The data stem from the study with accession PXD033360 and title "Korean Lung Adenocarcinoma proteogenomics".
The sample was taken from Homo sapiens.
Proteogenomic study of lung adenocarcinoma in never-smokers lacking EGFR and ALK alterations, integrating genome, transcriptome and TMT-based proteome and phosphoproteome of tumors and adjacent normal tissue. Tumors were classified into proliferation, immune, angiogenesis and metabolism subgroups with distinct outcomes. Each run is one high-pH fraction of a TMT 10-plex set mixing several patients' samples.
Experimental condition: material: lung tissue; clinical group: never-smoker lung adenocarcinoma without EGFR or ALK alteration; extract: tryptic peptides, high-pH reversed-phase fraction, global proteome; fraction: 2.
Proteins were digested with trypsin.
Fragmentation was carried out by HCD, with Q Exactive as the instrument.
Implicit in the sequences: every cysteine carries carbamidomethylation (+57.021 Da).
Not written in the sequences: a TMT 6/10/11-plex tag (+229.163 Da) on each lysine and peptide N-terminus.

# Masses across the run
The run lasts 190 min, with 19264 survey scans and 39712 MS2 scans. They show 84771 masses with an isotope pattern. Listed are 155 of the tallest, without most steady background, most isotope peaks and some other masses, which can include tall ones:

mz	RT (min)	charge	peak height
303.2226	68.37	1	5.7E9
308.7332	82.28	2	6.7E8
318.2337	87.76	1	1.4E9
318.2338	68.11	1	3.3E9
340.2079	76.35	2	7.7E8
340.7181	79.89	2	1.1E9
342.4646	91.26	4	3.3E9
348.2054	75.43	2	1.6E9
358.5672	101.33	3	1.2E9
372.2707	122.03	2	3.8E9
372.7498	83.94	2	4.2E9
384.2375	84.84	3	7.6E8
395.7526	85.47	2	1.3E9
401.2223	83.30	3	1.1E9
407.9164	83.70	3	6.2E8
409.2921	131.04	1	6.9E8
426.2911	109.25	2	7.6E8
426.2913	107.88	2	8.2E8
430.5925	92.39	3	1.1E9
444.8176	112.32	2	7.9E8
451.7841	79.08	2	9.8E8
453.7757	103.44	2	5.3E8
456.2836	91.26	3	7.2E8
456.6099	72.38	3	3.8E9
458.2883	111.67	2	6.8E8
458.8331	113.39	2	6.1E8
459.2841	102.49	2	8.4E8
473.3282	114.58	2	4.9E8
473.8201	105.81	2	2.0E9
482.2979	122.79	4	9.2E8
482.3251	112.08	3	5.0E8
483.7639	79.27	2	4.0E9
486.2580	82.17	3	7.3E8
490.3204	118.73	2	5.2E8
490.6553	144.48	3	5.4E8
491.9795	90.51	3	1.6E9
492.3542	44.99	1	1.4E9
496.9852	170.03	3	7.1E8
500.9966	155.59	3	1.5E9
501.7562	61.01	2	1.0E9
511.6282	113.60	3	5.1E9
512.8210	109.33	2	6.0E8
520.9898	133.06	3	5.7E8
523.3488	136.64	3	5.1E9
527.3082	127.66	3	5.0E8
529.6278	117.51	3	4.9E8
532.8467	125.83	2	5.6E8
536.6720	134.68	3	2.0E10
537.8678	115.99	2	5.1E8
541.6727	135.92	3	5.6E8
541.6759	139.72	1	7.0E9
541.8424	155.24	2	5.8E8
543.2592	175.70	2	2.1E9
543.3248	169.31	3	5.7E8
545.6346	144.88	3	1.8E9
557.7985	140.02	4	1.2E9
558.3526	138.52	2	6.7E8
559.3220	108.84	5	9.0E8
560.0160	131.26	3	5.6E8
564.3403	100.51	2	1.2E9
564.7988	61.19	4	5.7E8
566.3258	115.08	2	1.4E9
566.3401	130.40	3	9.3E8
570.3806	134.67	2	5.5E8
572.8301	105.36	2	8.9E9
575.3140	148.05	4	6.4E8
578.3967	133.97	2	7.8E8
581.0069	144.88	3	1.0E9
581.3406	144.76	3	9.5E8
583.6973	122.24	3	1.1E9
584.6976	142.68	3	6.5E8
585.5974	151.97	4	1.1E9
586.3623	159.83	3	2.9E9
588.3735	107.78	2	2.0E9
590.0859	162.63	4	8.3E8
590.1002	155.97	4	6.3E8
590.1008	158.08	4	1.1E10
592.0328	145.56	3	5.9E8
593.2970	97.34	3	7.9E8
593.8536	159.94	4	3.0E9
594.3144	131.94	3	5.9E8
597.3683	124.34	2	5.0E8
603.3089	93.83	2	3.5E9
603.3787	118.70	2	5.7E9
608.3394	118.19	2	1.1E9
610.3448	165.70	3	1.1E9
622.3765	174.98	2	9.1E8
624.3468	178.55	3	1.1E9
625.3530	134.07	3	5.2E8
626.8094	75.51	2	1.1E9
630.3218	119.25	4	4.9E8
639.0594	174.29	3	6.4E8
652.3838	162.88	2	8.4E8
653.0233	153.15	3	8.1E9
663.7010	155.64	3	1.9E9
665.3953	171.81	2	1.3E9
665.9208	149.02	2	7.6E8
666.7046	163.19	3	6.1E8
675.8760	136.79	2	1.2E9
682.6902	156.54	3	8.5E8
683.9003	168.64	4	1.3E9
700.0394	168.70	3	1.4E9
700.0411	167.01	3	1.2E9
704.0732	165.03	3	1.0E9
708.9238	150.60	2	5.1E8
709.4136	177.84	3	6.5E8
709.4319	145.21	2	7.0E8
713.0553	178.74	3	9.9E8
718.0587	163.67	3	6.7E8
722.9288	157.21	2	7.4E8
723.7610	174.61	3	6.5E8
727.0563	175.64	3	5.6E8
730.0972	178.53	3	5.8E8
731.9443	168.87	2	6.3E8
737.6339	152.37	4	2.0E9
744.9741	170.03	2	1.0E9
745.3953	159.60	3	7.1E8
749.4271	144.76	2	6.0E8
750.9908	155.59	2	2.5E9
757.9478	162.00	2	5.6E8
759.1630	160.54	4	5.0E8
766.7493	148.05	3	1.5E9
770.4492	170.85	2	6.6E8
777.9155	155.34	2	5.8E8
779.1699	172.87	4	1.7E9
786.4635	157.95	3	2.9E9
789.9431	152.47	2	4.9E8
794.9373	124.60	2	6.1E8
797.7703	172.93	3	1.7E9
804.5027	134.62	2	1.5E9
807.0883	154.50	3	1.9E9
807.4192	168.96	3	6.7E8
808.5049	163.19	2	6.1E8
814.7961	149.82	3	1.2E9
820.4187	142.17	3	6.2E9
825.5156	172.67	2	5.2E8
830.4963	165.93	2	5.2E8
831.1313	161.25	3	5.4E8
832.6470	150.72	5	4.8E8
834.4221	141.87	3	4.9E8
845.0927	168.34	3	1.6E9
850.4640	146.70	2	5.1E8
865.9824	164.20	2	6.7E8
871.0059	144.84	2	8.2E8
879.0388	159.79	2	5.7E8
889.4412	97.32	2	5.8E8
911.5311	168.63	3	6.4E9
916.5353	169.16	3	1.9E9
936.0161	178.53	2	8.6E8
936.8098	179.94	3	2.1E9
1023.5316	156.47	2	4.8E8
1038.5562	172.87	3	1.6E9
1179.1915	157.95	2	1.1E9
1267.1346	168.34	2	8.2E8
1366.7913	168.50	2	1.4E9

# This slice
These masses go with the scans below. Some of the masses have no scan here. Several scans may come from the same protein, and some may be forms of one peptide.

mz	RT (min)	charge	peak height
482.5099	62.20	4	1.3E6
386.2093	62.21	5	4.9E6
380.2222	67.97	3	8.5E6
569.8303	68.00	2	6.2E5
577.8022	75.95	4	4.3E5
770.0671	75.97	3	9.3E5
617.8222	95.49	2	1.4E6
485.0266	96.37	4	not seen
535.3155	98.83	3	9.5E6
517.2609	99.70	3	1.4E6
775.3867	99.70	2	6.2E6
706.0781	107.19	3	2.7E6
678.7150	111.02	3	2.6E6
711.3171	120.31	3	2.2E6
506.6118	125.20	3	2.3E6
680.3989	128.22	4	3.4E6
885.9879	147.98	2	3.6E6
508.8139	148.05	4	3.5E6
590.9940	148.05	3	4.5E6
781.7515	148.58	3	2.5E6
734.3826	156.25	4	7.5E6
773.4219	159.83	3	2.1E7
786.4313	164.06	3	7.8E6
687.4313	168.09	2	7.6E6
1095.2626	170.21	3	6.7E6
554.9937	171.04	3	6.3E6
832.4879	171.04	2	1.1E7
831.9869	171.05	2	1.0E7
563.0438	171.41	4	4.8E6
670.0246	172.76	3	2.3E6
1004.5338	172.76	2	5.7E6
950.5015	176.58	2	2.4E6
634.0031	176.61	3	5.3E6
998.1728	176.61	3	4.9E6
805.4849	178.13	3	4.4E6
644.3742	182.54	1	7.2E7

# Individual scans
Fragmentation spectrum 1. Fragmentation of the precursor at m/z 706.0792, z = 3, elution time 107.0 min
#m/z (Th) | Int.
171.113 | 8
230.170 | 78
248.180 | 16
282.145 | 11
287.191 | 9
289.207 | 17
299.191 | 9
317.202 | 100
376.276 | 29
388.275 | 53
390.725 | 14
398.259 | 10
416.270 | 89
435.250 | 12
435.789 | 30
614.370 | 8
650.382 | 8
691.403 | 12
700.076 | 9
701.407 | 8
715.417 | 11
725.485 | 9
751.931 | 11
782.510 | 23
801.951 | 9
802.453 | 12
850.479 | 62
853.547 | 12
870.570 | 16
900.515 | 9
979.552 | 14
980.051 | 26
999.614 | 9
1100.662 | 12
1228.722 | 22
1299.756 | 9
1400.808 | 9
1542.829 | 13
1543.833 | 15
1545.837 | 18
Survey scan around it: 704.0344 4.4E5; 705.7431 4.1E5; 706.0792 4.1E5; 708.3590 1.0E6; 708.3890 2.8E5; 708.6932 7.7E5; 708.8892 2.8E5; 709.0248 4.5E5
Peaks accounted for: y1 +K 376.276; y6 870.570; y6++ 435.789; y7 +E 999.614; y8 +T 1100.662; y10 +GA 1228.722; y11 +A 1299.756; y11++ 650.382; y12 +T 1400.808; y14++ +TT 801.951; y15++ +P 850.479; b1 +S 317.202; b2 +V 416.270; b4 +PT 614.370; b5 +T 715.417; y4-NH3 725.485; y5-NH3 782.510; y6-NH3 853.547; b2-H2O 398.259; a1 289.207; a2 388.275; cleaved tag 230.170; y14++ iso1 802.453
Suggested sequence: SVPTTTAGATEAGPLRK with an M+1 precursor
How sure: firm

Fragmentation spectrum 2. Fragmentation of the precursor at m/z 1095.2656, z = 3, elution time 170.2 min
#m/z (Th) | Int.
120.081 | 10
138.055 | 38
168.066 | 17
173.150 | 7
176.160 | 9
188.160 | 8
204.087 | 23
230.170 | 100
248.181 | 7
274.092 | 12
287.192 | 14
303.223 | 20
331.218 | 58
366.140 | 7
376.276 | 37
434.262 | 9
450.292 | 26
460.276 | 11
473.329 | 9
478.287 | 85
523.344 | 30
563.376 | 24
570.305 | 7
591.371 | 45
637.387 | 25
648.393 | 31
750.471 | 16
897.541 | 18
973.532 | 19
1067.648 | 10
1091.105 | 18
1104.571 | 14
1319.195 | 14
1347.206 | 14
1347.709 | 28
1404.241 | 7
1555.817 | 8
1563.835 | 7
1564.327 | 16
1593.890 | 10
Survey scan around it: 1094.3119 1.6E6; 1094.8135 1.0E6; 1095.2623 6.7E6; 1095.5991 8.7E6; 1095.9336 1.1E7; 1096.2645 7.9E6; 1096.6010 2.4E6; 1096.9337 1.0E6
Peaks accounted for: y1 +K 376.276; y2 +F 523.344; y3 +N 637.387; y4 +L 750.471; y5 +F 897.541; y7 +GI 1067.648; y12 1593.890; y23++ 1347.206; b1 +T 331.218; b2 +F 478.287; b3 +I 591.371; b4 +G 648.393; b8 973.532; b9 +M 1104.571; b2-H2O 460.276; a1 303.223; a2 450.292; a3 563.376; Imm-F 120.081; cleaved tag 230.170; y23++ iso1 1347.709
Suggested sequence: TFIGPGGNMPGYLRPETAQGIFLNFK
How sure: firm

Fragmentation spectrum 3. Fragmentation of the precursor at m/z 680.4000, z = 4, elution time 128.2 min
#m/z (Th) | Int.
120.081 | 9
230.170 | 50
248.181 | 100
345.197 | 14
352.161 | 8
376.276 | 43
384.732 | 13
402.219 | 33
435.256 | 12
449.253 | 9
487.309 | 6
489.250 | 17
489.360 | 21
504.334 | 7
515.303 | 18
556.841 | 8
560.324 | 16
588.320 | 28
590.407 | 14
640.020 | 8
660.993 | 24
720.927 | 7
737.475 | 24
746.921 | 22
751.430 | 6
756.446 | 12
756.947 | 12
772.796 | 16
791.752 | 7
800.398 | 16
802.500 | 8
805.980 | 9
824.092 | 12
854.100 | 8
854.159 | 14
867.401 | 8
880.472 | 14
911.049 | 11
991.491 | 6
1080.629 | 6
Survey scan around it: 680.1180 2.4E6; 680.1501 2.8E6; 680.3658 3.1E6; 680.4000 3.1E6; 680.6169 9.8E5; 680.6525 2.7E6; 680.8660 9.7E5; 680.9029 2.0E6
Peaks accounted for: y1 +K 376.276; y2 +Q 504.334; y5 +GQL 802.500; y8++ +PGR 556.841; y11++ +TNL 720.927; y12++ +A 756.446; y13++ +V 805.980; y15++ +PL 911.049; y19+++ 772.796; b2 +GD 402.219; b3 +L 515.303; b5++ +PR 384.732; b6++ +E 449.253; b12++ 746.921; b5-NH3 751.430; b6-NH3 880.472; a3 487.309; cleaved tag 230.170; y12++ iso1 756.947
Suggested sequence: GDLPREPLVATNLPGRGQLQK with an M+1 precursor
How sure: firm

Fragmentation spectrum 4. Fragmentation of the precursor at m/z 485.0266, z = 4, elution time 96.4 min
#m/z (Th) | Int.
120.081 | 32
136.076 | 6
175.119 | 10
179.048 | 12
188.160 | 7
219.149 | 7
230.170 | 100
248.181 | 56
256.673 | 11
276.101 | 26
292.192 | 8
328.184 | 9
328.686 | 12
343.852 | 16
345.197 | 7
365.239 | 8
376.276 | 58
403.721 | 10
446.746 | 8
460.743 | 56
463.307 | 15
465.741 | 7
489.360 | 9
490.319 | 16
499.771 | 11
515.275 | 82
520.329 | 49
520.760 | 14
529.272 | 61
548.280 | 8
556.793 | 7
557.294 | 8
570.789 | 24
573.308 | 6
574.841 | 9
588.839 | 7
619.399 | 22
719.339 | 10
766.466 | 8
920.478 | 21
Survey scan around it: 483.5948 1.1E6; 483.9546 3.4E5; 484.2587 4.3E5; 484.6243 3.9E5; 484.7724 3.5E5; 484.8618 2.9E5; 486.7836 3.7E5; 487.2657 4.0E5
Peaks accounted for: y1 +K 376.276; y2 +S 463.307; y3 +G 520.329; y4 +V 619.399; y5 +F 766.466; b4++ 403.721; b5 +N 920.478; b5++ 460.743; b6++ +H 529.272; b6-NH3++ 520.760; Imm-F 120.081; Imm-Y 136.076; cleaved tag 230.170
Suggested sequence: RQYENHIFVGSK with an M+1 precursor
How sure: firm

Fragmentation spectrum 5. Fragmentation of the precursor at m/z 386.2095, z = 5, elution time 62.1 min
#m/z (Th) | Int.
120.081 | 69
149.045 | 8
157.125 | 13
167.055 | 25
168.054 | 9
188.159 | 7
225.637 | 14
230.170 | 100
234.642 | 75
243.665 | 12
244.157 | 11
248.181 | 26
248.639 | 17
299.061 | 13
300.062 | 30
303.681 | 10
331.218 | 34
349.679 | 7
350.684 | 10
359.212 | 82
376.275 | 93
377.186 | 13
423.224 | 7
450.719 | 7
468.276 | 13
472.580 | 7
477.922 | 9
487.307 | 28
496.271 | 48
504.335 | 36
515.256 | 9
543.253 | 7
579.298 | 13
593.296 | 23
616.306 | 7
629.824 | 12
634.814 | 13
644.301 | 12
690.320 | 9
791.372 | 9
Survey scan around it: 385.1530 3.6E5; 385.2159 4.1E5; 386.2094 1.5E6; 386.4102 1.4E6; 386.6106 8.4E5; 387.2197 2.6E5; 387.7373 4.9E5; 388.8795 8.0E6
Peaks accounted for: y1 +K 376.275; y2 +Q 504.335; y10+++ 477.922; b1 +E 359.212; b2 +H 496.271; b2++ 248.639; b4++ +FG 350.684; b8++ 593.296; y2-NH3 487.307; y2-NH3++ 244.157; b9-H2O++ 634.814; a1 331.218; a2 468.276; Imm-F 120.081; cleaved tag 230.170
Suggested sequence: EHFGAREETHQK
How sure: firm

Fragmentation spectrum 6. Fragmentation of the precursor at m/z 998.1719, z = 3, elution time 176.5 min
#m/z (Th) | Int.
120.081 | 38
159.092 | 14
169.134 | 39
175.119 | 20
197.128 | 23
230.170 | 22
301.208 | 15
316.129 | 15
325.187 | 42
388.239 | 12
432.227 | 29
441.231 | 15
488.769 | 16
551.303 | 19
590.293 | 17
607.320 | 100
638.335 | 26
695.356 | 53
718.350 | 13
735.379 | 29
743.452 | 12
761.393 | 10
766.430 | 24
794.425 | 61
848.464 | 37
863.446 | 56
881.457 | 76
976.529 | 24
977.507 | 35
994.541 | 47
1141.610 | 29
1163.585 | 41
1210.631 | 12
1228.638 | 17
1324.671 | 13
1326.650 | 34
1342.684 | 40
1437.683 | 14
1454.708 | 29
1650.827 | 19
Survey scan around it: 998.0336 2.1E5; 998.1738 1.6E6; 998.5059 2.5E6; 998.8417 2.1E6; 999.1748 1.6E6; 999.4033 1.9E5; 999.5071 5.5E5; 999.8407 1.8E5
Peaks accounted for: y1 +R 175.119; y5 607.320; y6 +Q 735.379; y7 +I 848.464; y8 +E 977.507; y9 +W 1163.585; y10 +Y 1326.650; y11 +Q 1454.708; y13 +PV 1650.827; b1 +A 301.208; b2 +S 388.239; b3 +Y 551.303; b4 +S 638.335; b5 +G 695.356; b6 +V 794.425; b7 +S 881.457; b8 +L 994.541; b9 +F 1141.610; b10 +S 1228.638; b11 +N 1342.684; y5-NH3 590.293; y6-NH3 718.350; y11-NH3 1437.683; b7-H2O 863.446; b8-H2O 976.529; b10-H2O 1210.631; b11-H2O 1324.671; a6 766.430; PV-CO internal 169.134; PV internal 197.128; WE internal 316.129; PVQ internal 325.187; Imm-F 120.081; Imm-W 159.092; cleaved tag 230.170
Suggested sequence: ASYSGVSLFSNPVQYWEIQPSTFR
How sure: firm

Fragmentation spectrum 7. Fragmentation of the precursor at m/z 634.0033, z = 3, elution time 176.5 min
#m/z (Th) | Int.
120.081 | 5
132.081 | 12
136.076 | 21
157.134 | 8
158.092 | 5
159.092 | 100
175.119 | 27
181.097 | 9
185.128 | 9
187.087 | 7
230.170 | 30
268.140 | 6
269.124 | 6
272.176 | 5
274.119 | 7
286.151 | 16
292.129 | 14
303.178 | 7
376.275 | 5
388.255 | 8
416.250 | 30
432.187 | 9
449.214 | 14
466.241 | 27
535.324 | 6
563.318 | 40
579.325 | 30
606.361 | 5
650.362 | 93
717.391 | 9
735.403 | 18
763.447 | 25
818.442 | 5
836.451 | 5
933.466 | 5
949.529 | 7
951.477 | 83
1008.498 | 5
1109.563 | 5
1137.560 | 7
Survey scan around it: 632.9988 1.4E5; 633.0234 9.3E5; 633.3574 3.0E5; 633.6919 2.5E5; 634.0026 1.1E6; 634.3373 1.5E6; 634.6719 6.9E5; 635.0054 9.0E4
Peaks accounted for: y1 +R 175.119; y2 +Q 303.178; y3 +Y 466.241; y4 +I 579.325; y5 +A 650.362; y6 +I 763.447; y7 +W 949.529; b1 +W 416.250; b2 +F 563.318; b4 +AT 735.403; b5 +T 836.451; b6 +D 951.477; b7 +W 1137.560; y1-NH3 158.092; y2-NH3 286.151; y3-NH3 449.214; b4-H2O 717.391; b5-H2O 818.442; b6-H2O 933.466; a1 388.255; a2 535.324; a3 606.361; a7 1109.563; IA-CO internal 157.134; IA internal 185.128; YQ internal 292.129; Imm-F 120.081; Imm-Y 136.076; Imm-W 159.092; cleaved tag 230.170
Suggested sequence: WFATTDWIAIYQR
How sure: firm

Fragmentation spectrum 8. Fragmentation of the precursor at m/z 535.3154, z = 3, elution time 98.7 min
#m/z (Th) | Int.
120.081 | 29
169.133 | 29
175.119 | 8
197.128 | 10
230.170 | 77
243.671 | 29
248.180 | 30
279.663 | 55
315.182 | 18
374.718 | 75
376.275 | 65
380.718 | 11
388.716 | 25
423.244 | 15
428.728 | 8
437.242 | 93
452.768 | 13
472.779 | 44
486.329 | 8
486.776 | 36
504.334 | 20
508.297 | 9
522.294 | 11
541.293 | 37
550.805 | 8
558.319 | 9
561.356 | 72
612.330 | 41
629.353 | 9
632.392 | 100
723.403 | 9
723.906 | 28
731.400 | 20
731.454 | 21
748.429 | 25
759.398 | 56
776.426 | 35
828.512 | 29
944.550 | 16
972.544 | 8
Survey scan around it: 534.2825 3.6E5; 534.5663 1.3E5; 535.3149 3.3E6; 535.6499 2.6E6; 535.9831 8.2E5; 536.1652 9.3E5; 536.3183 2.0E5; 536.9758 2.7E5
Peaks accounted for: y1 +K 376.275; y2 +Q 504.334; y3 +G 561.356; y4 +A 632.392; y5 +V 731.454; y6 +P 828.512; b3 +GRD 558.319; b3++ 279.663; b4 +A 629.353; b4++ 315.182; b5 +F 776.426; b5++ 388.716; b6++ +P 437.242; b7 +V 972.544; b7++ 486.776; b8++ +A 522.294; b9++ +G 550.805; b3-NH3 541.293; b4-NH3 612.330; b5-NH3 759.398; b6-NH3++ 428.728; a5 748.429; a7 944.550; PV-CO internal 169.133; PV internal 197.128; Imm-F 120.081; cleaved tag 230.170
Suggested sequence: GRDAFPVAGQK
How sure: firm

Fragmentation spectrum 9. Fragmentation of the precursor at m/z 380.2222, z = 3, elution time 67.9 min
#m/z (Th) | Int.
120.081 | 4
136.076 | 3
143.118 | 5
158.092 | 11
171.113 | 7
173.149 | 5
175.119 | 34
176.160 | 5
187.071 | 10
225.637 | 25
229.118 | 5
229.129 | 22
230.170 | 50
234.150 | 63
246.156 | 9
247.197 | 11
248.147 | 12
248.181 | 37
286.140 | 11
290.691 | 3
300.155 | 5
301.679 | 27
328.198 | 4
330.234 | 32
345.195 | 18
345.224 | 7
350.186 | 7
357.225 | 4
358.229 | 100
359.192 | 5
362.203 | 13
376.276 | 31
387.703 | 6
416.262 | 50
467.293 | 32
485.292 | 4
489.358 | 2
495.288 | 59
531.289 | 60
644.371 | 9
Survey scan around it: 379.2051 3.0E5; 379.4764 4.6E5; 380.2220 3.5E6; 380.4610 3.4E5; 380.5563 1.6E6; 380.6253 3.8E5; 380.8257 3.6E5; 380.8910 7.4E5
Peaks accounted for: y1 +R 175.119; y2 +A 246.156; y3 +V 345.224; y4 +A 416.262; y5 +D 531.289; y6 +I 644.371; b1 +Q 358.229; b2 +H 495.288; b2++ 248.147; b4++ +ID 362.203; y1-NH3 158.092; y2-NH3 229.129; y3-NH3 328.198; a1 330.234; a2 467.293; AV-CO internal 143.118; AV internal 171.113; DA internal 187.071; ID internal 229.118; DAV internal 286.140; IDA internal 300.155; cleaved tag 230.170
Suggested sequence: QHIDAVAR
How sure: firm

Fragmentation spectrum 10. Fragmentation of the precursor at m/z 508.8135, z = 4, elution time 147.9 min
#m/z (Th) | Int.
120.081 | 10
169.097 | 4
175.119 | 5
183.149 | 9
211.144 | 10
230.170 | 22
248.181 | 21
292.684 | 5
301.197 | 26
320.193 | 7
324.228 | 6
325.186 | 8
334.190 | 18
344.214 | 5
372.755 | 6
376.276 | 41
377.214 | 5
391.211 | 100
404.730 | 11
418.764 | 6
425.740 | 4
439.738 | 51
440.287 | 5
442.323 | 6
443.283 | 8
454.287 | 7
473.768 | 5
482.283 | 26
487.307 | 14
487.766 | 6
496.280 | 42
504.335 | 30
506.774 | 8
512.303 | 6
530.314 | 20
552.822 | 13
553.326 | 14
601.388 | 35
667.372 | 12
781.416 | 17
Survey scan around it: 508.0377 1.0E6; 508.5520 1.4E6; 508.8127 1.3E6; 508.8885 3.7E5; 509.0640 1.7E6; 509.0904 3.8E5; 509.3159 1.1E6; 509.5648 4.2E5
Peaks accounted for: y1 +K 376.276; y2 +Q 504.335; y3 +P 601.388; y3++ 301.197; b1 +N 344.214; b2 +V 443.283; b3 +S 530.314; b4 +H 667.372; b4++ 334.190; b5 +N 781.416; b5++ 391.211; b6++ +P 439.738; b7++ +L 496.280; b8++ +L 552.822; y2-NH3 487.307; y3-NH3++ 292.684; b3-H2O 512.303; b4-H2O++ 325.186; b7-NH3++ 487.766; PL-CO internal 183.149; PL internal 211.144; PLL internal 324.228; cleaved tag 230.170; b8++ iso1 553.326
Suggested sequence: NVSHNPLLLLTPQK
How sure: firm

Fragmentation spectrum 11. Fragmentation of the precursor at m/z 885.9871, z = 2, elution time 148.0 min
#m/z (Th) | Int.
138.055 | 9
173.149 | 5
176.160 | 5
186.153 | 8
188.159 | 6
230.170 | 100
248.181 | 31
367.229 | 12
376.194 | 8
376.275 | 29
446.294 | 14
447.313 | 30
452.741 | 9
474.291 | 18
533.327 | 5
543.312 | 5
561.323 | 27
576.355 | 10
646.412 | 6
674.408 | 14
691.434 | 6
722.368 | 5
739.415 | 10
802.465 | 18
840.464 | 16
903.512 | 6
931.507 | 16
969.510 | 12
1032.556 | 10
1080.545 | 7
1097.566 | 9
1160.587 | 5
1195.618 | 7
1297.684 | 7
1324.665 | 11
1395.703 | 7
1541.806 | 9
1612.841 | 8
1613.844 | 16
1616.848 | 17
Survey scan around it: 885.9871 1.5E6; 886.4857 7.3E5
Peaks accounted for: y1 +K 376.275; y2 +A 447.313; y3 +E 576.355; y4 +Y 739.415; y5 +T 840.464; y6 +E 969.510; y7 +Q 1097.566; y9 +SL 1297.684; b2 +PF 474.291; b3 +S 561.323; b4 +L 674.408; b5 +Q 802.465; b6 +E 931.507; b7 +T 1032.556; b8 +Y 1195.618; b9 +E 1324.665; b10 +A 1395.703; y7-NH3 1080.545; b3-H2O 543.312; a2 446.294; a3 533.327; a4 646.412; a6 903.512; cleaved tag 230.170
Suggested sequence: PFSLQETYEAK
How sure: firm

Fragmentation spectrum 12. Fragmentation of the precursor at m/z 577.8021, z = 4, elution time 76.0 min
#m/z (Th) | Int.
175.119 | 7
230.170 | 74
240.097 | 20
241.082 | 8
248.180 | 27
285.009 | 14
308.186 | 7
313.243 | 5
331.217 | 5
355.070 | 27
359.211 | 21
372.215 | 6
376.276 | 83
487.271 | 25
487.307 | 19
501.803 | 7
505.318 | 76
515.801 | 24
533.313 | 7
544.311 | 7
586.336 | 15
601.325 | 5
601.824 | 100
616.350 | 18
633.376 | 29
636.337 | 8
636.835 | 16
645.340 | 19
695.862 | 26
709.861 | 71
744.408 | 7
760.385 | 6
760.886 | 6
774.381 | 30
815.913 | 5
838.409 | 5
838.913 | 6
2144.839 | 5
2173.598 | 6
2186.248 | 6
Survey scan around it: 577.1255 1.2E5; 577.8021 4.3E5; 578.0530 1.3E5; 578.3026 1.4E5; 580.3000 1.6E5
Peaks accounted for: y1 +K 376.276; y2 +E 505.318; y3 +Q 633.376; b1 +E 359.211; b2 +Q 487.271; b5++ +EGK 515.801; b6++ +G 544.311; b7++ +D 601.824; b8++ +S 645.340; b9++ +E 709.861; b10++ +E 774.381; b11++ +Q 838.409; y2-H2O 487.307; y3-NH3 616.350; y3-H2O++ 308.186; y4-NH3 744.408; y4-H2O++ 372.215; b8-H2O++ 636.337; a1 331.217; cleaved tag 230.170; b11++ iso1 838.913
Suggested sequence: EQEGKGDSEEQQEK
How sure: firm

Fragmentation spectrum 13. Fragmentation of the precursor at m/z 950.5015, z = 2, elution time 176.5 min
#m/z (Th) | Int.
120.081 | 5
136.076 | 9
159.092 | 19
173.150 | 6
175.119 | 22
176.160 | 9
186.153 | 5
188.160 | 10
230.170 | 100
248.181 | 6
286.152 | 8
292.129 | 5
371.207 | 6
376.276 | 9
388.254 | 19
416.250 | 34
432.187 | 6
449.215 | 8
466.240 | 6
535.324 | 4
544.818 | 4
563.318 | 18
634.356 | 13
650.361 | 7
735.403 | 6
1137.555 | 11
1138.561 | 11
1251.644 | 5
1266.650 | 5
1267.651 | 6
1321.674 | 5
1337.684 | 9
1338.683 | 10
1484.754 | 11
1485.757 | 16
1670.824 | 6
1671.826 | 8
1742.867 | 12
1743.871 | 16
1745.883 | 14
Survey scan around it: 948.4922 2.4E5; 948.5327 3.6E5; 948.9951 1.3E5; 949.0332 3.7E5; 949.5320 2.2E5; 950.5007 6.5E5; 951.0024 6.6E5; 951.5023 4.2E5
The same neutral mass as scan 7, in a different charge state and at about the same time. Shared peaks include scan 7's b1, b2, b4, b7, y1, y3 and y5.
Peaks accounted for: y1 +R 175.119; y3 +YQ 466.240; y5 +AI 650.361; y10 1266.650; y11 +A 1337.684; y12 +F 1484.754; b1 +W 416.250; b2 +F 563.318; b3 +A 634.356; b4 +T 735.403; b7 +TDW 1137.555; b9 +IA 1321.674; y2-NH3 286.152; y3-NH3 449.215; a1 388.254; a2 535.324; YQ internal 292.129; WIA internal 371.207; Imm-F 120.081; Imm-Y 136.076; Imm-W 159.092; cleaved tag 230.170; b7 iso1 1138.561; y10 iso1 1267.651; y11 iso1 1338.683; y12 iso1 1485.757
Suggested sequence: WFATTDWIAIYQR
How sure: firm

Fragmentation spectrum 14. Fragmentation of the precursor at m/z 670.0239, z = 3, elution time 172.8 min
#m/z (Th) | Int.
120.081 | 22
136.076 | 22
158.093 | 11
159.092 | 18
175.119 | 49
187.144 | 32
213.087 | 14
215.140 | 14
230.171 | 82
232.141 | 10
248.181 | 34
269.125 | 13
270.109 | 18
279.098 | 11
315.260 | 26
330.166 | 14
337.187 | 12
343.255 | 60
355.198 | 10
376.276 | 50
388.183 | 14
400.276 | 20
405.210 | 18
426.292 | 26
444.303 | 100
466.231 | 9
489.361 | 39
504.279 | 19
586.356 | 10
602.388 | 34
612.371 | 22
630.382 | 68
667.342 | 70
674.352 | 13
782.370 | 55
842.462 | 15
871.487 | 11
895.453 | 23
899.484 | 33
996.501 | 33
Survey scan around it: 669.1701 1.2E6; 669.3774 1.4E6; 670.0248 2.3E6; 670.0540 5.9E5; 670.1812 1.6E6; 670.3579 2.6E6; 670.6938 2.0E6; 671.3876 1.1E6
Peaks accounted for: y1 +R 175.119; y3 +TE 405.210; y4 +V 504.279; y5 +Y 667.342; y6 +D 782.370; y7 +L 895.453; y8 +T 996.501; b1 +I 343.255; b2 +T 444.303; b3 +W 630.382; b5 +PN(+0.98) 842.462; b6 +G 899.484; y1-NH3 158.093; y3-NH3 388.183; b2-H2O 426.292; b3-H2O 612.371; a1 315.260; a3 602.388; a6 871.487; LT-CO internal 187.144; PN(+0.98) internal 213.087; LT internal 215.140; PN(+0.98)G internal 270.109; DY internal 279.098; TLD internal 330.166; Imm-Y 136.076; Imm-W 159.092; cleaved tag 230.171
Suggested sequence: ITWPN(+0.98)GLTLDYVTER
How sure: good

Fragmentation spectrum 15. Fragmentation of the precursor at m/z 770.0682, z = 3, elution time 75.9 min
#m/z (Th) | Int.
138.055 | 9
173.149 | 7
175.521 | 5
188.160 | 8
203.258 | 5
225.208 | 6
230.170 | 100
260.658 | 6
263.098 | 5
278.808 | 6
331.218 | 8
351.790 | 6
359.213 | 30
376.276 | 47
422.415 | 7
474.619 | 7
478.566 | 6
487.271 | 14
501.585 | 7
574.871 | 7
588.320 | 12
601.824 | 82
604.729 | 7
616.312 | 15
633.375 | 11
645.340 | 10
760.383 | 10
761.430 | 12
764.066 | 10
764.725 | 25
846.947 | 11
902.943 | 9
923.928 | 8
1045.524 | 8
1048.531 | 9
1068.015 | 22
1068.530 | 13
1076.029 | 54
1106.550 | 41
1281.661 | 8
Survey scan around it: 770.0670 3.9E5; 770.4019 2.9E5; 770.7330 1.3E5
The same neutral mass as scan 12, in a different charge state and at about the same time. The peaks in common include that scan's b1, b2, b7++, b8++, y1 and y3.
Peaks accounted for: y1 +K 376.276; y3 +QE 633.375; y4 +Q 761.430; y7 +SEE 1106.550; y11++ 846.947; b1 +E 359.213; b2 +Q 487.271; b3 +E 616.312; b7++ 601.824; b8++ +S 645.340; y12-NH3++ 902.943; a1 331.218; a3 588.320; parent-H2O+++ 764.066; cleaved tag 230.170
Suggested sequence: EQEGKGDSEEQQEK
How sure: firm

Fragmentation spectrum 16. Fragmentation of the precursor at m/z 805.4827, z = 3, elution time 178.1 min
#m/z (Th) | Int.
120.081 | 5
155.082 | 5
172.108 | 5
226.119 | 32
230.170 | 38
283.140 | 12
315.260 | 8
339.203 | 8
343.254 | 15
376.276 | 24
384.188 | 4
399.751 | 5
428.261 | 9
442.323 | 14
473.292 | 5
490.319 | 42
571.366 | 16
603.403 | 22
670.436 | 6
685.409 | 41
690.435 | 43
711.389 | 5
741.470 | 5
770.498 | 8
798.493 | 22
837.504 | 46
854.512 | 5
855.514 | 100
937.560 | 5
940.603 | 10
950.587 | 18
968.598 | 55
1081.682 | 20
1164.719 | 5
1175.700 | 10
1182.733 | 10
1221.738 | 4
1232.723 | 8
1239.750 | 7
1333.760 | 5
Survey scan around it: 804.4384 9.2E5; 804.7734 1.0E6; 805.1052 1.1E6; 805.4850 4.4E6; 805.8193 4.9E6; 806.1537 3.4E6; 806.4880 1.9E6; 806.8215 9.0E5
Peaks accounted for: y1 +K 376.276; y2 +N 490.319; y3 +L 603.403; y4 +S 690.435; y5 +F 837.504; y6 +L 950.587; y8 +PQ 1175.700; y9 +G 1232.723; y10 +T 1333.760; b1 +I 343.254; b2 +V 442.323; b3 +E 571.366; b4 +N 685.409; b5 +L 798.493; b6 +G 855.514; b7 +I 968.598; b8 +L 1081.682; b9 +T 1182.733; b10 +G 1239.750; y2-NH3 473.292; b9-H2O 1164.719; b10-H2O 1221.738; a1 315.260; a5 770.498; a7 940.603; GP internal 155.082; PQ internal 226.119; GPQ internal 283.140; PQL internal 339.203; TGPQ internal 384.188; Imm-F 120.081; cleaved tag 230.170
Suggested sequence: IVENLGILTGPQLFSLNK
How sure: firm

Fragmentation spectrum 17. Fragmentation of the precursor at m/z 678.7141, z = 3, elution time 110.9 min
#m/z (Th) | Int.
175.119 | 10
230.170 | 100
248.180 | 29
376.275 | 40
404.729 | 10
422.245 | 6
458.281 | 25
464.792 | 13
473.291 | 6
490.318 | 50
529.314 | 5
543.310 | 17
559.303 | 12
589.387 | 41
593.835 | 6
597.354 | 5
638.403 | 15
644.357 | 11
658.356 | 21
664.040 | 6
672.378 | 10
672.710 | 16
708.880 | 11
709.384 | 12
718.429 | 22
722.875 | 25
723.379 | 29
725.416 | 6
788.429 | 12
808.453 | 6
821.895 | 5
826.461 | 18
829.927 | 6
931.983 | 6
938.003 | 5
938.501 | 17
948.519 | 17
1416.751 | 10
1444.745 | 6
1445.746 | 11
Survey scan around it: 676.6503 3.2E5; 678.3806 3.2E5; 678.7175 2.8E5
Peaks accounted for: y1 +K 376.275; y2 +N 490.318; y3 +V 589.387; y4 +E 718.429; y6 +TE 948.519; y11++ 788.429; b2 +LD 458.281; b5++ +RQT 422.245; b7++ +IE 543.310; b8++ +T 593.835; b9++ +E 658.356; b10 +E 1444.745; b10++ 722.875; y2-NH3 473.291; b3-NH3 597.354; b4-NH3 725.416; b5-NH3 826.461; a10 1416.751; parent-H2O+++ 672.378; parent-NH3+++ 672.710; cleaved tag 230.170; b10++ iso1 723.379; b10 iso1 1445.746
Suggested sequence: LDRQTIETEEVNK with an M+1 precursor
How sure: firm

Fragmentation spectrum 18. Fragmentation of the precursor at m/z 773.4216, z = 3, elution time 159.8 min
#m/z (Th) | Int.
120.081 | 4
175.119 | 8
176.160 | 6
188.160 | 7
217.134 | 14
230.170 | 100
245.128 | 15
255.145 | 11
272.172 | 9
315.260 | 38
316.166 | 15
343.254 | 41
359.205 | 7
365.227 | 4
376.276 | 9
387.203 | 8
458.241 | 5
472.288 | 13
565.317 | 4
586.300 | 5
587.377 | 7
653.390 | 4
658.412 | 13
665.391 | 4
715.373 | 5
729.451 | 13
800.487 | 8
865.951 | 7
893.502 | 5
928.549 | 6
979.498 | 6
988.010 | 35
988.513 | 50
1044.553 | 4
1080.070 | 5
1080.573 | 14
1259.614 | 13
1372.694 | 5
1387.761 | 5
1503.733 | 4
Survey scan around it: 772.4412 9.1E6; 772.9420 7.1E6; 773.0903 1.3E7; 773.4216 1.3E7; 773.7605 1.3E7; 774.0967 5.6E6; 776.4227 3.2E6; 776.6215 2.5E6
Peaks accounted for: y1 +R 175.119; y2 +P 272.172; y3 +S 359.205; y4 +I 472.288; y6 +NE 715.373; y16++ 865.951; y18++ +PF 988.010; b1 +L 343.254; b3 +PF 587.377; b4 +A 658.412; b5 +A 729.451; b6 +A 800.487; b7 +Q 928.549; y2-NH3 255.145; y11-NH3 1259.614; y12-NH3 1372.694; y18-NH3++ 979.498; a1 315.260; PF-CO internal 217.134; PF internal 245.128; PFA internal 316.166; PFAA internal 387.203; PFAAA internal 458.241; PFAAAQ internal 586.300; Imm-F 120.081; cleaved tag 230.170; y18++ iso1 988.513
Suggested sequence: LPFAAAQIGNSFRNEISPR with an M+1 precursor
How sure: good

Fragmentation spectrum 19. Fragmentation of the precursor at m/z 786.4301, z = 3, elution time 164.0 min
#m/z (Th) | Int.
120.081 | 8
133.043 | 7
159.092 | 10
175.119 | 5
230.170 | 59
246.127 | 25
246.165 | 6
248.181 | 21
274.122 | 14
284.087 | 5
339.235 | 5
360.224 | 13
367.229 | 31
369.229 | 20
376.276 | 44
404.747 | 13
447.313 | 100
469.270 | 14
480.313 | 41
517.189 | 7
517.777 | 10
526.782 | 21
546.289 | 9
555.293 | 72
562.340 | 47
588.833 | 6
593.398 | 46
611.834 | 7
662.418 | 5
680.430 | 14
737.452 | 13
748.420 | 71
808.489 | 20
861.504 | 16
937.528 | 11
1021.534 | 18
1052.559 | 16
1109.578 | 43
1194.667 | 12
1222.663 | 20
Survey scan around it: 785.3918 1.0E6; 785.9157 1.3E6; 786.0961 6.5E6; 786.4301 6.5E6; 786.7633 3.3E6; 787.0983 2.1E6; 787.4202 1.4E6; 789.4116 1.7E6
Peaks accounted for: y1 +K 376.276; y2 +A 447.313; y3 +D 562.340; y4 +W 748.420; y5 +I 861.504; y6 +C 1021.534; b1 +H 367.229; b2 +L 480.313; b3 +I 593.398; b4 +S 680.430; b5 +G 737.452; b5++ 369.229; b6 +A 808.489; b6++ 404.747; b7 +E 937.528; b7++ 469.270; b8 +D 1052.559; b8++ 526.782; b9 +G 1109.578; b9++ 555.293; b10 +L 1222.663; b10++ 611.834; b4-H2O 662.418; b5-H2O++ 360.224; b8-H2O++ 517.777; b9-H2O++ 546.289; a1 339.235; a10 1194.667; IC-CO internal 246.127; IC internal 274.122; Imm-C(cam) 133.043; Imm-W 159.092; cleaved tag 230.170
Suggested sequence: HLISGAEDGLICIWDAK with an M+1 precursor
How sure: firm

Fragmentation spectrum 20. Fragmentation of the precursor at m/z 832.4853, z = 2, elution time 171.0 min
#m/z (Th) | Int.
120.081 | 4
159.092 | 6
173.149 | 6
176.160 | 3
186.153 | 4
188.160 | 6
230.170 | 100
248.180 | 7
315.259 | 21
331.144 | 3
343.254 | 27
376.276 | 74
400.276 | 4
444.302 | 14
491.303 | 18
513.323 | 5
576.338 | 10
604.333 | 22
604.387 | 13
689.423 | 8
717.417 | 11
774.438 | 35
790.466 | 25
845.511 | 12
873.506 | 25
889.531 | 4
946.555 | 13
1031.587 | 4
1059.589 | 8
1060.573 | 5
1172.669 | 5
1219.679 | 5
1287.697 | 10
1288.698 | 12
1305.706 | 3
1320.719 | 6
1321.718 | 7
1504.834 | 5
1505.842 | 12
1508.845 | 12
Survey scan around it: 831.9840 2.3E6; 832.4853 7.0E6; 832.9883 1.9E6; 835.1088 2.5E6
Peaks accounted for: y1 +K 376.276; y2 +D 491.303; y3 +L 604.387; y4 +W 790.466; y5 +V 889.531; y6 +G 946.555; y8 +CL 1219.679; y9 +T 1320.719; b1 +L 343.254; b2 +T 444.302; b3 +C 604.333; b4 +L 717.417; b5 +G 774.438; b6 +V 873.506; b7 +W 1059.589; b8 +L 1172.669; b9 +D 1287.697; a1 315.259; a3 576.338; a4 689.423; a6 845.511; a7 1031.587; CLG internal 331.144; Imm-W 159.092; cleaved tag 230.170; b9 iso1 1288.698; y9 iso1 1321.718
Suggested sequence: LTCLGVWLDK with an M+1 precursor
How sure: firm

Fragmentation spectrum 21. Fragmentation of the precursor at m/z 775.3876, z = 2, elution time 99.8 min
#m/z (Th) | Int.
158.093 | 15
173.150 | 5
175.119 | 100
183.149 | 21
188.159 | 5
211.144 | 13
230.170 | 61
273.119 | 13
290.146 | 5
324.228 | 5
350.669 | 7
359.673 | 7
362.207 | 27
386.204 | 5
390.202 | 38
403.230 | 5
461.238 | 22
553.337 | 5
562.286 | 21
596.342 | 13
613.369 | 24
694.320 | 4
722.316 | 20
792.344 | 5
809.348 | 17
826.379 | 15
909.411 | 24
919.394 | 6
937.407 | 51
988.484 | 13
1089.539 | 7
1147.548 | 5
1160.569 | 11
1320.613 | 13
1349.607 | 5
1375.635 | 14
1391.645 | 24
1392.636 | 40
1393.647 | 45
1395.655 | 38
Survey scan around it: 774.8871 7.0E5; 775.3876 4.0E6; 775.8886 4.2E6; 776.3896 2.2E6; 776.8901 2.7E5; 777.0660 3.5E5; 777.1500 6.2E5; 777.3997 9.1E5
Peaks accounted for: y1 +R 175.119; y2 +D 290.146; y3 +L 403.230; y5 +PI 613.369; y8 +CSQ 988.484; y9 +T 1089.539; y10 +A 1160.569; b1 +C 390.202; b2 +A 461.238; b3 +T 562.286; b4 +C 722.316; b5 +S 809.348; b6 +Q 937.407; b8 +PI 1147.548; y1-NH3 158.093; y2-NH3 273.119; y3-NH3 386.204; y5-NH3 596.342; b6-H2O 919.394; a1 362.207; a4 694.320; a6 909.411; PI-CO internal 183.149; PI internal 211.144; PIL internal 324.228; cleaved tag 230.170
Suggested sequence: CATCSQPILDR
How sure: firm

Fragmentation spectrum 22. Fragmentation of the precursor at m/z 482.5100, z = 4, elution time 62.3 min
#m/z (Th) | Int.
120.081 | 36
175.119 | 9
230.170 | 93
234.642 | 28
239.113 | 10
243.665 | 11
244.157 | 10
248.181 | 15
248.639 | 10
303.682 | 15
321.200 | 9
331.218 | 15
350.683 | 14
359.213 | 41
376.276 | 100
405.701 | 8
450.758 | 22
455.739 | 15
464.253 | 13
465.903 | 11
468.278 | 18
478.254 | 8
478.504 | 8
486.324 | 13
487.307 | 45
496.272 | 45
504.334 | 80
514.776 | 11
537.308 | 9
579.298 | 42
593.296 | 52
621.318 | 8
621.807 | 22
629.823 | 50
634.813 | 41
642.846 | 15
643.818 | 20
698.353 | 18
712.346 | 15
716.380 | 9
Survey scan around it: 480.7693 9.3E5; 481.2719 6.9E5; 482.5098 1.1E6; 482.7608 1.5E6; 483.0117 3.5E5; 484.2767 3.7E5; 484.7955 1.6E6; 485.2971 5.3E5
Same neutral mass as scan 5, at another charge and at about the same time. The peaks in common include scan 5's b1, b2, b2++, b4++, b8++, y1 and y2.
Peaks accounted for: y1 +K 376.276; y2 +Q 504.334; y3++ +H 321.200; y9++ 642.846; y10++ +F 716.380; b1 +E 359.213; b2 +H 496.272; b2++ 248.639; b4++ +FG 350.683; b6++ +AR 464.253; b8++ +EE 593.296; b9++ +T 643.818; b10++ +H 712.346; y2-H2O 486.324; y2-NH3 487.307; y2-NH3++ 244.157; b6-NH3++ 455.739; b9-H2O++ 634.813; a1 331.218; a2 468.278; parent-NH3++++ 478.254; TH internal 239.113; Imm-F 120.081; cleaved tag 230.170; parent-NH3++++ iso1 478.504
Suggested sequence: EHFGAREETHQK
How sure: firm

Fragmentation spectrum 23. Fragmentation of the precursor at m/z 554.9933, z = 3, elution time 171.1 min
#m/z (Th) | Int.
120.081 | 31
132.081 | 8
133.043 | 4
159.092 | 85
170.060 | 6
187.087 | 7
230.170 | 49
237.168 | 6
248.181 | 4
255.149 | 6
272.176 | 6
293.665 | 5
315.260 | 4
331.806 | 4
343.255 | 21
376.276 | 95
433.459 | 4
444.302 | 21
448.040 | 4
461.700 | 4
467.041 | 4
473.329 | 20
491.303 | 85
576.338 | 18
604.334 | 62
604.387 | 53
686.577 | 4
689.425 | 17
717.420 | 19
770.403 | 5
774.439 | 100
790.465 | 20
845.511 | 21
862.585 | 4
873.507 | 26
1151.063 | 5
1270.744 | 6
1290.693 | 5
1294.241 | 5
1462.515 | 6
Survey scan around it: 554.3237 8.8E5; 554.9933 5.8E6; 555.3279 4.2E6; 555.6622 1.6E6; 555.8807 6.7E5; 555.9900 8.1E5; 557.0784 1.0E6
Peaks accounted for: y1 +K 376.276; y2 +D 491.303; y3 +L 604.387; y4 +W 790.465; b1 +L 343.255; b2 +T 444.302; b3 +C 604.334; b4 +L 717.420; b5 +G 774.439; b6 +V 873.507; a1 315.260; a3 576.338; a4 689.425; a6 845.511; Imm-C(cam) 133.043; Imm-W 159.092; cleaved tag 230.170
Suggested sequence: LTCLGVWLDK
How sure: firm

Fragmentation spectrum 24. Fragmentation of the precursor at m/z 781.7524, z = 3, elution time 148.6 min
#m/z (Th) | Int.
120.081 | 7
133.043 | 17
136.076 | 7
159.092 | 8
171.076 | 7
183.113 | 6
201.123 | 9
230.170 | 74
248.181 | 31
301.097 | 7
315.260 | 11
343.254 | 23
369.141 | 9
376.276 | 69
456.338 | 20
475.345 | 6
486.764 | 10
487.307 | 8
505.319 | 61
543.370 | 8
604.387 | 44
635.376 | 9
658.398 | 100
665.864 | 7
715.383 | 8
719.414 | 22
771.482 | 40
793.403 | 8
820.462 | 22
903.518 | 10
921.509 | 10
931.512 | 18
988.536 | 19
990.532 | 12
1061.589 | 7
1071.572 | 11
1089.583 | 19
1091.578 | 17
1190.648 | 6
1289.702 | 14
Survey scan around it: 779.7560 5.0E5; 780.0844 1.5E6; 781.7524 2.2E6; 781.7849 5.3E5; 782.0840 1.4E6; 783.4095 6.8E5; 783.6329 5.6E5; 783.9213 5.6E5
Peaks accounted for: y1 +K 376.276; y2 +E 505.319; y3 +V 604.387; y4 +D 719.414; y5 +T 820.462; y6 +T 921.509; b1 +L 343.254; b2 +L 456.338; b3 +S 543.370; b4 +D 658.398; b5 +L 771.482; b6 +C 931.512; b7 +G 988.536; b8 +T 1089.583; y2-H2O 487.307; y7-H2O 990.532; y8-CH4SO 1091.578; y9-CH4SO 1190.648; b8-H2O 1071.572; a1 315.260; a6 903.518; a8 1061.589; LS-H2O internal 183.113; LS internal 201.123; Imm-C(cam) 133.043; cleaved tag 230.170
Suggested sequence: LLSDLCGTVM(+15.99)STTDVEK
How sure: good

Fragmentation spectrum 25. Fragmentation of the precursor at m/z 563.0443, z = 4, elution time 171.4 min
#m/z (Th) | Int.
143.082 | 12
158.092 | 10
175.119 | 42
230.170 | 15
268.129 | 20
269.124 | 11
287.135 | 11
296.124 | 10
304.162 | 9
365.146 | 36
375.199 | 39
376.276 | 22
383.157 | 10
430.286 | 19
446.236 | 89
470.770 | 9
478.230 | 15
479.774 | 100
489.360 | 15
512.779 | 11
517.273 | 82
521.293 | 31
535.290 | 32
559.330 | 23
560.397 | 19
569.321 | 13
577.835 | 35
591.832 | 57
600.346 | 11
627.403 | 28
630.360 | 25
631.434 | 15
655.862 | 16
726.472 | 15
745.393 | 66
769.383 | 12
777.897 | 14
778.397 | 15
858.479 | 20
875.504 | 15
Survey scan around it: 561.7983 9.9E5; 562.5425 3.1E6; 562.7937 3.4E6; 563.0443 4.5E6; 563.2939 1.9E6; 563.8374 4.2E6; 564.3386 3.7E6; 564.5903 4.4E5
Peaks accounted for: y1 +R 175.119; y2 +E 304.162; y3 +A 375.199; y4 +A 446.236; y5 +A 517.273; b2 +SL 430.286; b3 +E 559.330; b4 +A 630.360; b5 +D 745.393; b6 +L 858.479; y1-NH3 158.092; y2-NH3 287.135; AA internal 143.082; cleaved tag 230.170
Suggested sequence: SLEADLM(+15.99)QLQEDLAAAER with an M+1 precursor
How sure: good

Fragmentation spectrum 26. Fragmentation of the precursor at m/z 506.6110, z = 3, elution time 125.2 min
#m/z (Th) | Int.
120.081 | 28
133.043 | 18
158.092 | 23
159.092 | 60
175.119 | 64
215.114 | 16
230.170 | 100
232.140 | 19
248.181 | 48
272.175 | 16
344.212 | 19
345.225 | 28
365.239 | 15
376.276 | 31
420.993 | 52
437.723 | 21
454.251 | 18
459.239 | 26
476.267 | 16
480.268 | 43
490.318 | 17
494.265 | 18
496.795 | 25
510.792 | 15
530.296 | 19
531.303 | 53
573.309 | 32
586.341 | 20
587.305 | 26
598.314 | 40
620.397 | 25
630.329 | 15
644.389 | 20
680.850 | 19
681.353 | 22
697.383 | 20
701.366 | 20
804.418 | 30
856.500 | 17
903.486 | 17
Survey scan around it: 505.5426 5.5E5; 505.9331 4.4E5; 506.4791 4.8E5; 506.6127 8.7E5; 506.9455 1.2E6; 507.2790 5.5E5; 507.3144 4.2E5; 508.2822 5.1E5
Peaks accounted for: y1 +R 175.119; y2 +G 232.140; y3 +I 345.225; y4 +W 531.303; y5 +L 644.389; y6 +C 804.418; y7 +V 903.486; y8++ +R 530.296; b1 +N 344.212; b2 +D 459.239; b5++ +RVC 437.723; b6++ +L 494.265; b7++ +W 587.305; y1-NH3 158.092; y2-NH3 215.114; b3-NH3 598.314; b4-NH3 697.383; Imm-C(cam) 133.043; Imm-W 159.092; cleaved tag 230.170
Suggested sequence: NDRVCLWIGR
How sure: firm

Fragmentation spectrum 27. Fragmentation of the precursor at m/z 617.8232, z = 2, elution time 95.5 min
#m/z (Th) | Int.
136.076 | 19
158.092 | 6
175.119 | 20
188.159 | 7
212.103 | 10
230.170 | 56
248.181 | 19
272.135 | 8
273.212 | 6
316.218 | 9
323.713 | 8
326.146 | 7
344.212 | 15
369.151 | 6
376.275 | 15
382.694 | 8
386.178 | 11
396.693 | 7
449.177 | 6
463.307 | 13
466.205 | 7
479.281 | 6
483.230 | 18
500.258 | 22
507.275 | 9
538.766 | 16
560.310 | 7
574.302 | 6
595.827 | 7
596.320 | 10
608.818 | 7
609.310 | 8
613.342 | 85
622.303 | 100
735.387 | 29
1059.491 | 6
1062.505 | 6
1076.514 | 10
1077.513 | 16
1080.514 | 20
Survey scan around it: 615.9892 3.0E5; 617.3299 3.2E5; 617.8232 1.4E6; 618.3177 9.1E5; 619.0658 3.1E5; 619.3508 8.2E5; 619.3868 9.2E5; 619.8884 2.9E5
Peaks accounted for: y1 +R 175.119; y4 +PNN 500.258; y5 +L 613.342; b1 +N 344.212; b2 +Y 507.275; b3 +D 622.303; b4 +L 735.387; y1-NH3 158.092; y2-NH3 272.135; y3-NH3 386.178; y4-NH3 483.230; y5-NH3 596.320; a1 316.218; a2 479.281; parent-H2O++ 608.818; parent-NH3++ 609.310; PN internal 212.103; PNN internal 326.146; Imm-Y 136.076; cleaved tag 230.170
Suggested sequence: NYDLPNNR
How sure: firm

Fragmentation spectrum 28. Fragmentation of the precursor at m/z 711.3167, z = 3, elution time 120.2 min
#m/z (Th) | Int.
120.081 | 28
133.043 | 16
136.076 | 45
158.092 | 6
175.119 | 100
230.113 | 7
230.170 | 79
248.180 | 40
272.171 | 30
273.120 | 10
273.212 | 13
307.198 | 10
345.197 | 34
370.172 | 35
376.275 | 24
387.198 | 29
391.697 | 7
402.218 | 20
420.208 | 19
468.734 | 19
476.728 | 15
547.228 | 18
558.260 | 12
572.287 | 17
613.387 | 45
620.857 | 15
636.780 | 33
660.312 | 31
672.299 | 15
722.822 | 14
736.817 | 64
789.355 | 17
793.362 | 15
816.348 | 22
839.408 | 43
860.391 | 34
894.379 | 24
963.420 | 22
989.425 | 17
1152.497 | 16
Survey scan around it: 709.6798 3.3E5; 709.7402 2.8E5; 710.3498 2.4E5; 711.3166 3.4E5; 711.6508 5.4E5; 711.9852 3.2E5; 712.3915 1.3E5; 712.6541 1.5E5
Peaks accounted for: y1 +R 175.119; y3 +PD 387.198; y4 +C 547.228; y5 +L 660.312; y6 +E 789.355; y7 +A 860.391; y8 +E 989.425; y9 +Y 1152.497; y14++ 894.379; b1 +D 345.197; b8++ 636.780; b9++ +A 672.299; b10++ +E 736.817; b11++ +L 793.362; y1-NH3 158.092; y2-NH3 273.120; y3-NH3 370.172; b5-NH3 816.348; b6-NH3 963.420; Imm-F 120.081; Imm-C(cam) 133.043; Imm-Y 136.076; cleaved tag 230.170
Suggested sequence: DCRDGFYEAELCPDR
How sure: firm

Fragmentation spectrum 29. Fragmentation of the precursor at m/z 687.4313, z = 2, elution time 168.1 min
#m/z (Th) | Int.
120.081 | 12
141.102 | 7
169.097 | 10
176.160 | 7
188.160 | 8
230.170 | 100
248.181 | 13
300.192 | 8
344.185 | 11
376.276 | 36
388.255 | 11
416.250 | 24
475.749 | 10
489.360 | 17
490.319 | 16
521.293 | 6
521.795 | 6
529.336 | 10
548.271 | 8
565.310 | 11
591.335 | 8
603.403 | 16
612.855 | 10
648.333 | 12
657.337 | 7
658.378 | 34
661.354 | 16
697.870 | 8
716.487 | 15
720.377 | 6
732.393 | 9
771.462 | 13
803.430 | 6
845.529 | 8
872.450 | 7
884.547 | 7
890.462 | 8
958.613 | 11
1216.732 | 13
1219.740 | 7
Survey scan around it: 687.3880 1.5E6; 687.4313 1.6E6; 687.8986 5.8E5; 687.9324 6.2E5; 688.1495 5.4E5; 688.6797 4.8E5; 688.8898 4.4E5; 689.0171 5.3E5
Peaks accounted for: y1 +K 376.276; y2 +N 490.319; y3 +L 603.403; y4 +I 716.487; y5 +E 845.529; y6 +L 958.613; b1 +W 416.250; b2 +L 529.336; b3 +E 658.378; b4 +I 771.462; b5 +L 884.547; a1 388.255; cleaved tag 230.170
Suggested sequence: WLEILNK
How sure: firm

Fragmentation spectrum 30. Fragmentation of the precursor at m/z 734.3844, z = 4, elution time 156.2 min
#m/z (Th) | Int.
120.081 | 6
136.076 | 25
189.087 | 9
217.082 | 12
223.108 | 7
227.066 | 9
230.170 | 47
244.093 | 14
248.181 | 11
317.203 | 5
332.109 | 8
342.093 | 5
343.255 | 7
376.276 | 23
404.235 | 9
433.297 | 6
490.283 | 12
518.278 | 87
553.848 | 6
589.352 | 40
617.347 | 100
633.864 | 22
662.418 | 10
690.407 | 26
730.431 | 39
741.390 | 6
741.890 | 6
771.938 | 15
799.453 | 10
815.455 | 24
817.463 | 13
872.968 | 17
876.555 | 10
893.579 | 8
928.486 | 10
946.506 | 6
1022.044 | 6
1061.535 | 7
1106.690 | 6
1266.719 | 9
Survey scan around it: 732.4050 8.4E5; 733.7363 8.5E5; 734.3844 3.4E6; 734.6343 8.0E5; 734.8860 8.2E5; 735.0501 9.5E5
Peaks accounted for: y1 +K 376.276; y5 893.579; y7 +NV 1106.690; y7++ 553.848; y8 +C 1266.719; y8++ 633.864; y9++ +L 690.407; y10++ +Y 771.938; y11++ +S 815.455; y12++ +D 872.968; b1 +S 317.203; b2 +S 404.235; b3 +N 518.278; b4 +V 617.347; b5 +L 730.431; b6 +S 817.463; b7 +E 946.506; b8 +D 1061.535; y3-NH3 662.418; y5-NH3 876.555; b6-H2O 799.453; a3 490.283; a4 589.352; SE-CO internal 189.087; SE internal 217.082; DQ internal 244.093; SED internal 332.109; Imm-F 120.081; Imm-Y 136.076; cleaved tag 230.170
Suggested sequence: SSNVLSEDQDSYLCNVTLFRK with an M+1 precursor
How sure: firm

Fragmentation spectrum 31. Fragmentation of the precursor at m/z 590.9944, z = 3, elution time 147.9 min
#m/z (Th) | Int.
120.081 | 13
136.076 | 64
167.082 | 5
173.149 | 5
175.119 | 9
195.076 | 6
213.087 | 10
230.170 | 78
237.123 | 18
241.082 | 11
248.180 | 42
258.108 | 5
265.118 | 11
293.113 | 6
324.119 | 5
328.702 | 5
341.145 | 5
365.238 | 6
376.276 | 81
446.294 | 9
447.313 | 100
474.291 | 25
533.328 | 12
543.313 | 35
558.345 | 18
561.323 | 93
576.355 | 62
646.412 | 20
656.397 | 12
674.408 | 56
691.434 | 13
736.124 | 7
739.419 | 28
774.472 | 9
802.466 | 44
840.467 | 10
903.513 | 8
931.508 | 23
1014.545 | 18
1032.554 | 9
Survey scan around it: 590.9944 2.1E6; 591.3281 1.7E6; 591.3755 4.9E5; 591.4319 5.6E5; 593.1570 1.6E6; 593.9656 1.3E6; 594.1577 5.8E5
The same neutral mass as scan 11, at another charge and at about the same time. The peaks in common include scan 11's b5, b6, b7, y1, y2, y3, y4 and y5.
Peaks accounted for: y1 +K 376.276; y2 +A 447.313; y3 +E 576.355; y4 +Y 739.419; y5 +T 840.467; b2 +PF 474.291; b3 +S 561.323; b4 +L 674.408; b5 +Q 802.466; b6 +E 931.508; b7 +T 1032.554; y3-H2O 558.345; b3-H2O 543.313; b4-H2O 656.397; b7-H2O 1014.545; a2 446.294; a3 533.328; a4 646.412; a5 774.472; a6 903.513; TY-CO internal 237.123; QE internal 258.108; TY internal 265.118; YE internal 293.113; Imm-F 120.081; Imm-Y 136.076; cleaved tag 230.170
Suggested sequence: PFSLQETYEAK
How sure: firm

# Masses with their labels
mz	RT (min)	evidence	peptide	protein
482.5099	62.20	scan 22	EHFGAREETHQK	CLIP1
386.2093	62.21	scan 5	EHFGAREETHQK	CLIP1
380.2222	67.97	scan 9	QHIDAVAR	DDX24
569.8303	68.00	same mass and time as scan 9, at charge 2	QHIDAVAR	DDX24
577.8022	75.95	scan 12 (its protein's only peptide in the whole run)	EQEGKGDSEEQQEK	ARID1B (rests on one peptide)
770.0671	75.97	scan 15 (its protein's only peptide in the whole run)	EQEGKGDSEEQQEK	ARID1B (rests on one peptide)
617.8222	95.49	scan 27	NYDLPNNR	EIF4A3
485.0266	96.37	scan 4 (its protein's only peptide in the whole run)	RQYENHIFVGSK with an M+1 precursor	MRPS30 (rests on one peptide)
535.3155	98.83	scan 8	GRDAFPVAGQK	RAD23A
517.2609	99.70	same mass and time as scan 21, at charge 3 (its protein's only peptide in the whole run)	CATCSQPILDR	TRIP6 (rests on one peptide)
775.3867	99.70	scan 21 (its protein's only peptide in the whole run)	CATCSQPILDR	TRIP6 (rests on one peptide)
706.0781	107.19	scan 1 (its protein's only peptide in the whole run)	SVPTTTAGATEAGPLRK with an M+1 precursor	ARHGAP4 (rests on one peptide)
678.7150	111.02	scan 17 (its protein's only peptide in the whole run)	LDRQTIETEEVNK with an M+1 precursor	ARHGAP4 (rests on one peptide)
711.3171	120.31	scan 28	DCRDGFYEAELCPDR	RELA
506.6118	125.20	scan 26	NDRVCLWIGR	LRP1
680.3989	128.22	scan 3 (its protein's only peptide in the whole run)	GDLPREPLVATNLPGRGQLQK with an M+1 precursor	TMPO (rests on one peptide)
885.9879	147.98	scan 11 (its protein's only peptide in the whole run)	PFSLQETYEAK	SEPTIN11 (or a close relative) (rests on one peptide)
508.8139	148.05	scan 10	NVSHNPLLLLTPQK	PLA2G4A
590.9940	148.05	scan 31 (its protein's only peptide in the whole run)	PFSLQETYEAK	SEPTIN11 (or a close relative) (rests on one peptide)
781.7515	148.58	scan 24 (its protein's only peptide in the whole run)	LLSDLCGTVM(+15.99)STTDVEK	PDCD4 (rests on one peptide)
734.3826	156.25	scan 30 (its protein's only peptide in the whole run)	SSNVLSEDQDSYLCNVTLFRK with an M+1 precursor	ATP6V1C1 (rests on one peptide)
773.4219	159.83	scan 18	LPFAAAQIGNSFRNEISPR with an M+1 precursor	GARS1
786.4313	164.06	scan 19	HLISGAEDGLICIWDAK with an M+1 precursor	PAK1IP1
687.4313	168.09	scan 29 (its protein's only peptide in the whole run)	WLEILNK	ARHGEF28 (rests on one peptide)
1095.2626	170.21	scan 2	TFIGPGGNMPGYLRPETAQGIFLNFK	GARS1
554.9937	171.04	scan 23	LTCLGVWLDK	PAK1IP1
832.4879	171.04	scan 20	LTCLGVWLDK with an M+1 precursor	PAK1IP1
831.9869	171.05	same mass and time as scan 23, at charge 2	LTCLGVWLDK	PAK1IP1
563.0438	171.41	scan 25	SLEADLM(+15.99)QLQEDLAAAER with an M+1 precursor	MYH11
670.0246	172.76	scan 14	ITWPN(+0.98)GLTLDYVTER	LRP1
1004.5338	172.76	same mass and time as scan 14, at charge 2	ITWPN(+0.98)GLTLDYVTER	LRP1
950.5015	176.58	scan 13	WFATTDWIAIYQR	PRKACA (or a close relative)
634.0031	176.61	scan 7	WFATTDWIAIYQR	PRKACA (or a close relative)
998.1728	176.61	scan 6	ASYSGVSLFSNPVQYWEIQPSTFR	DCN
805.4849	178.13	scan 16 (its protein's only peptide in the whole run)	IVENLGILTGPQLFSLNK	EPS8L2 (rests on one peptide)
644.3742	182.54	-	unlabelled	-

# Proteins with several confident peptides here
- Scans 1 and 17: 2 peptides of Rho GTPase-activating protein 4 (ARHGAP4, P98171). These scans cover residues 199-215 and 369-381 of its 946 residues.
- Scans 2 and 18: 2 peptides of Glycine--tRNA ligase (GARS1, P41250). These scans cover residues 284-309 and 319-337 of its 739 residues.
- Scans 14 and 26: 2 peptides of Prolow-density lipoprotein receptor-related protein 1 (LRP1, Q07954). These scans cover residues 3188-3202 and 3705-3714 of its 4544 residues.
- Scans 19, 20 and 23: 2 peptides of p21-activated protein kinase-interacting protein 1 (PAK1IP1, Q9NWT1). These scans cover residues 95-111 and 296-305 of its 392 residues.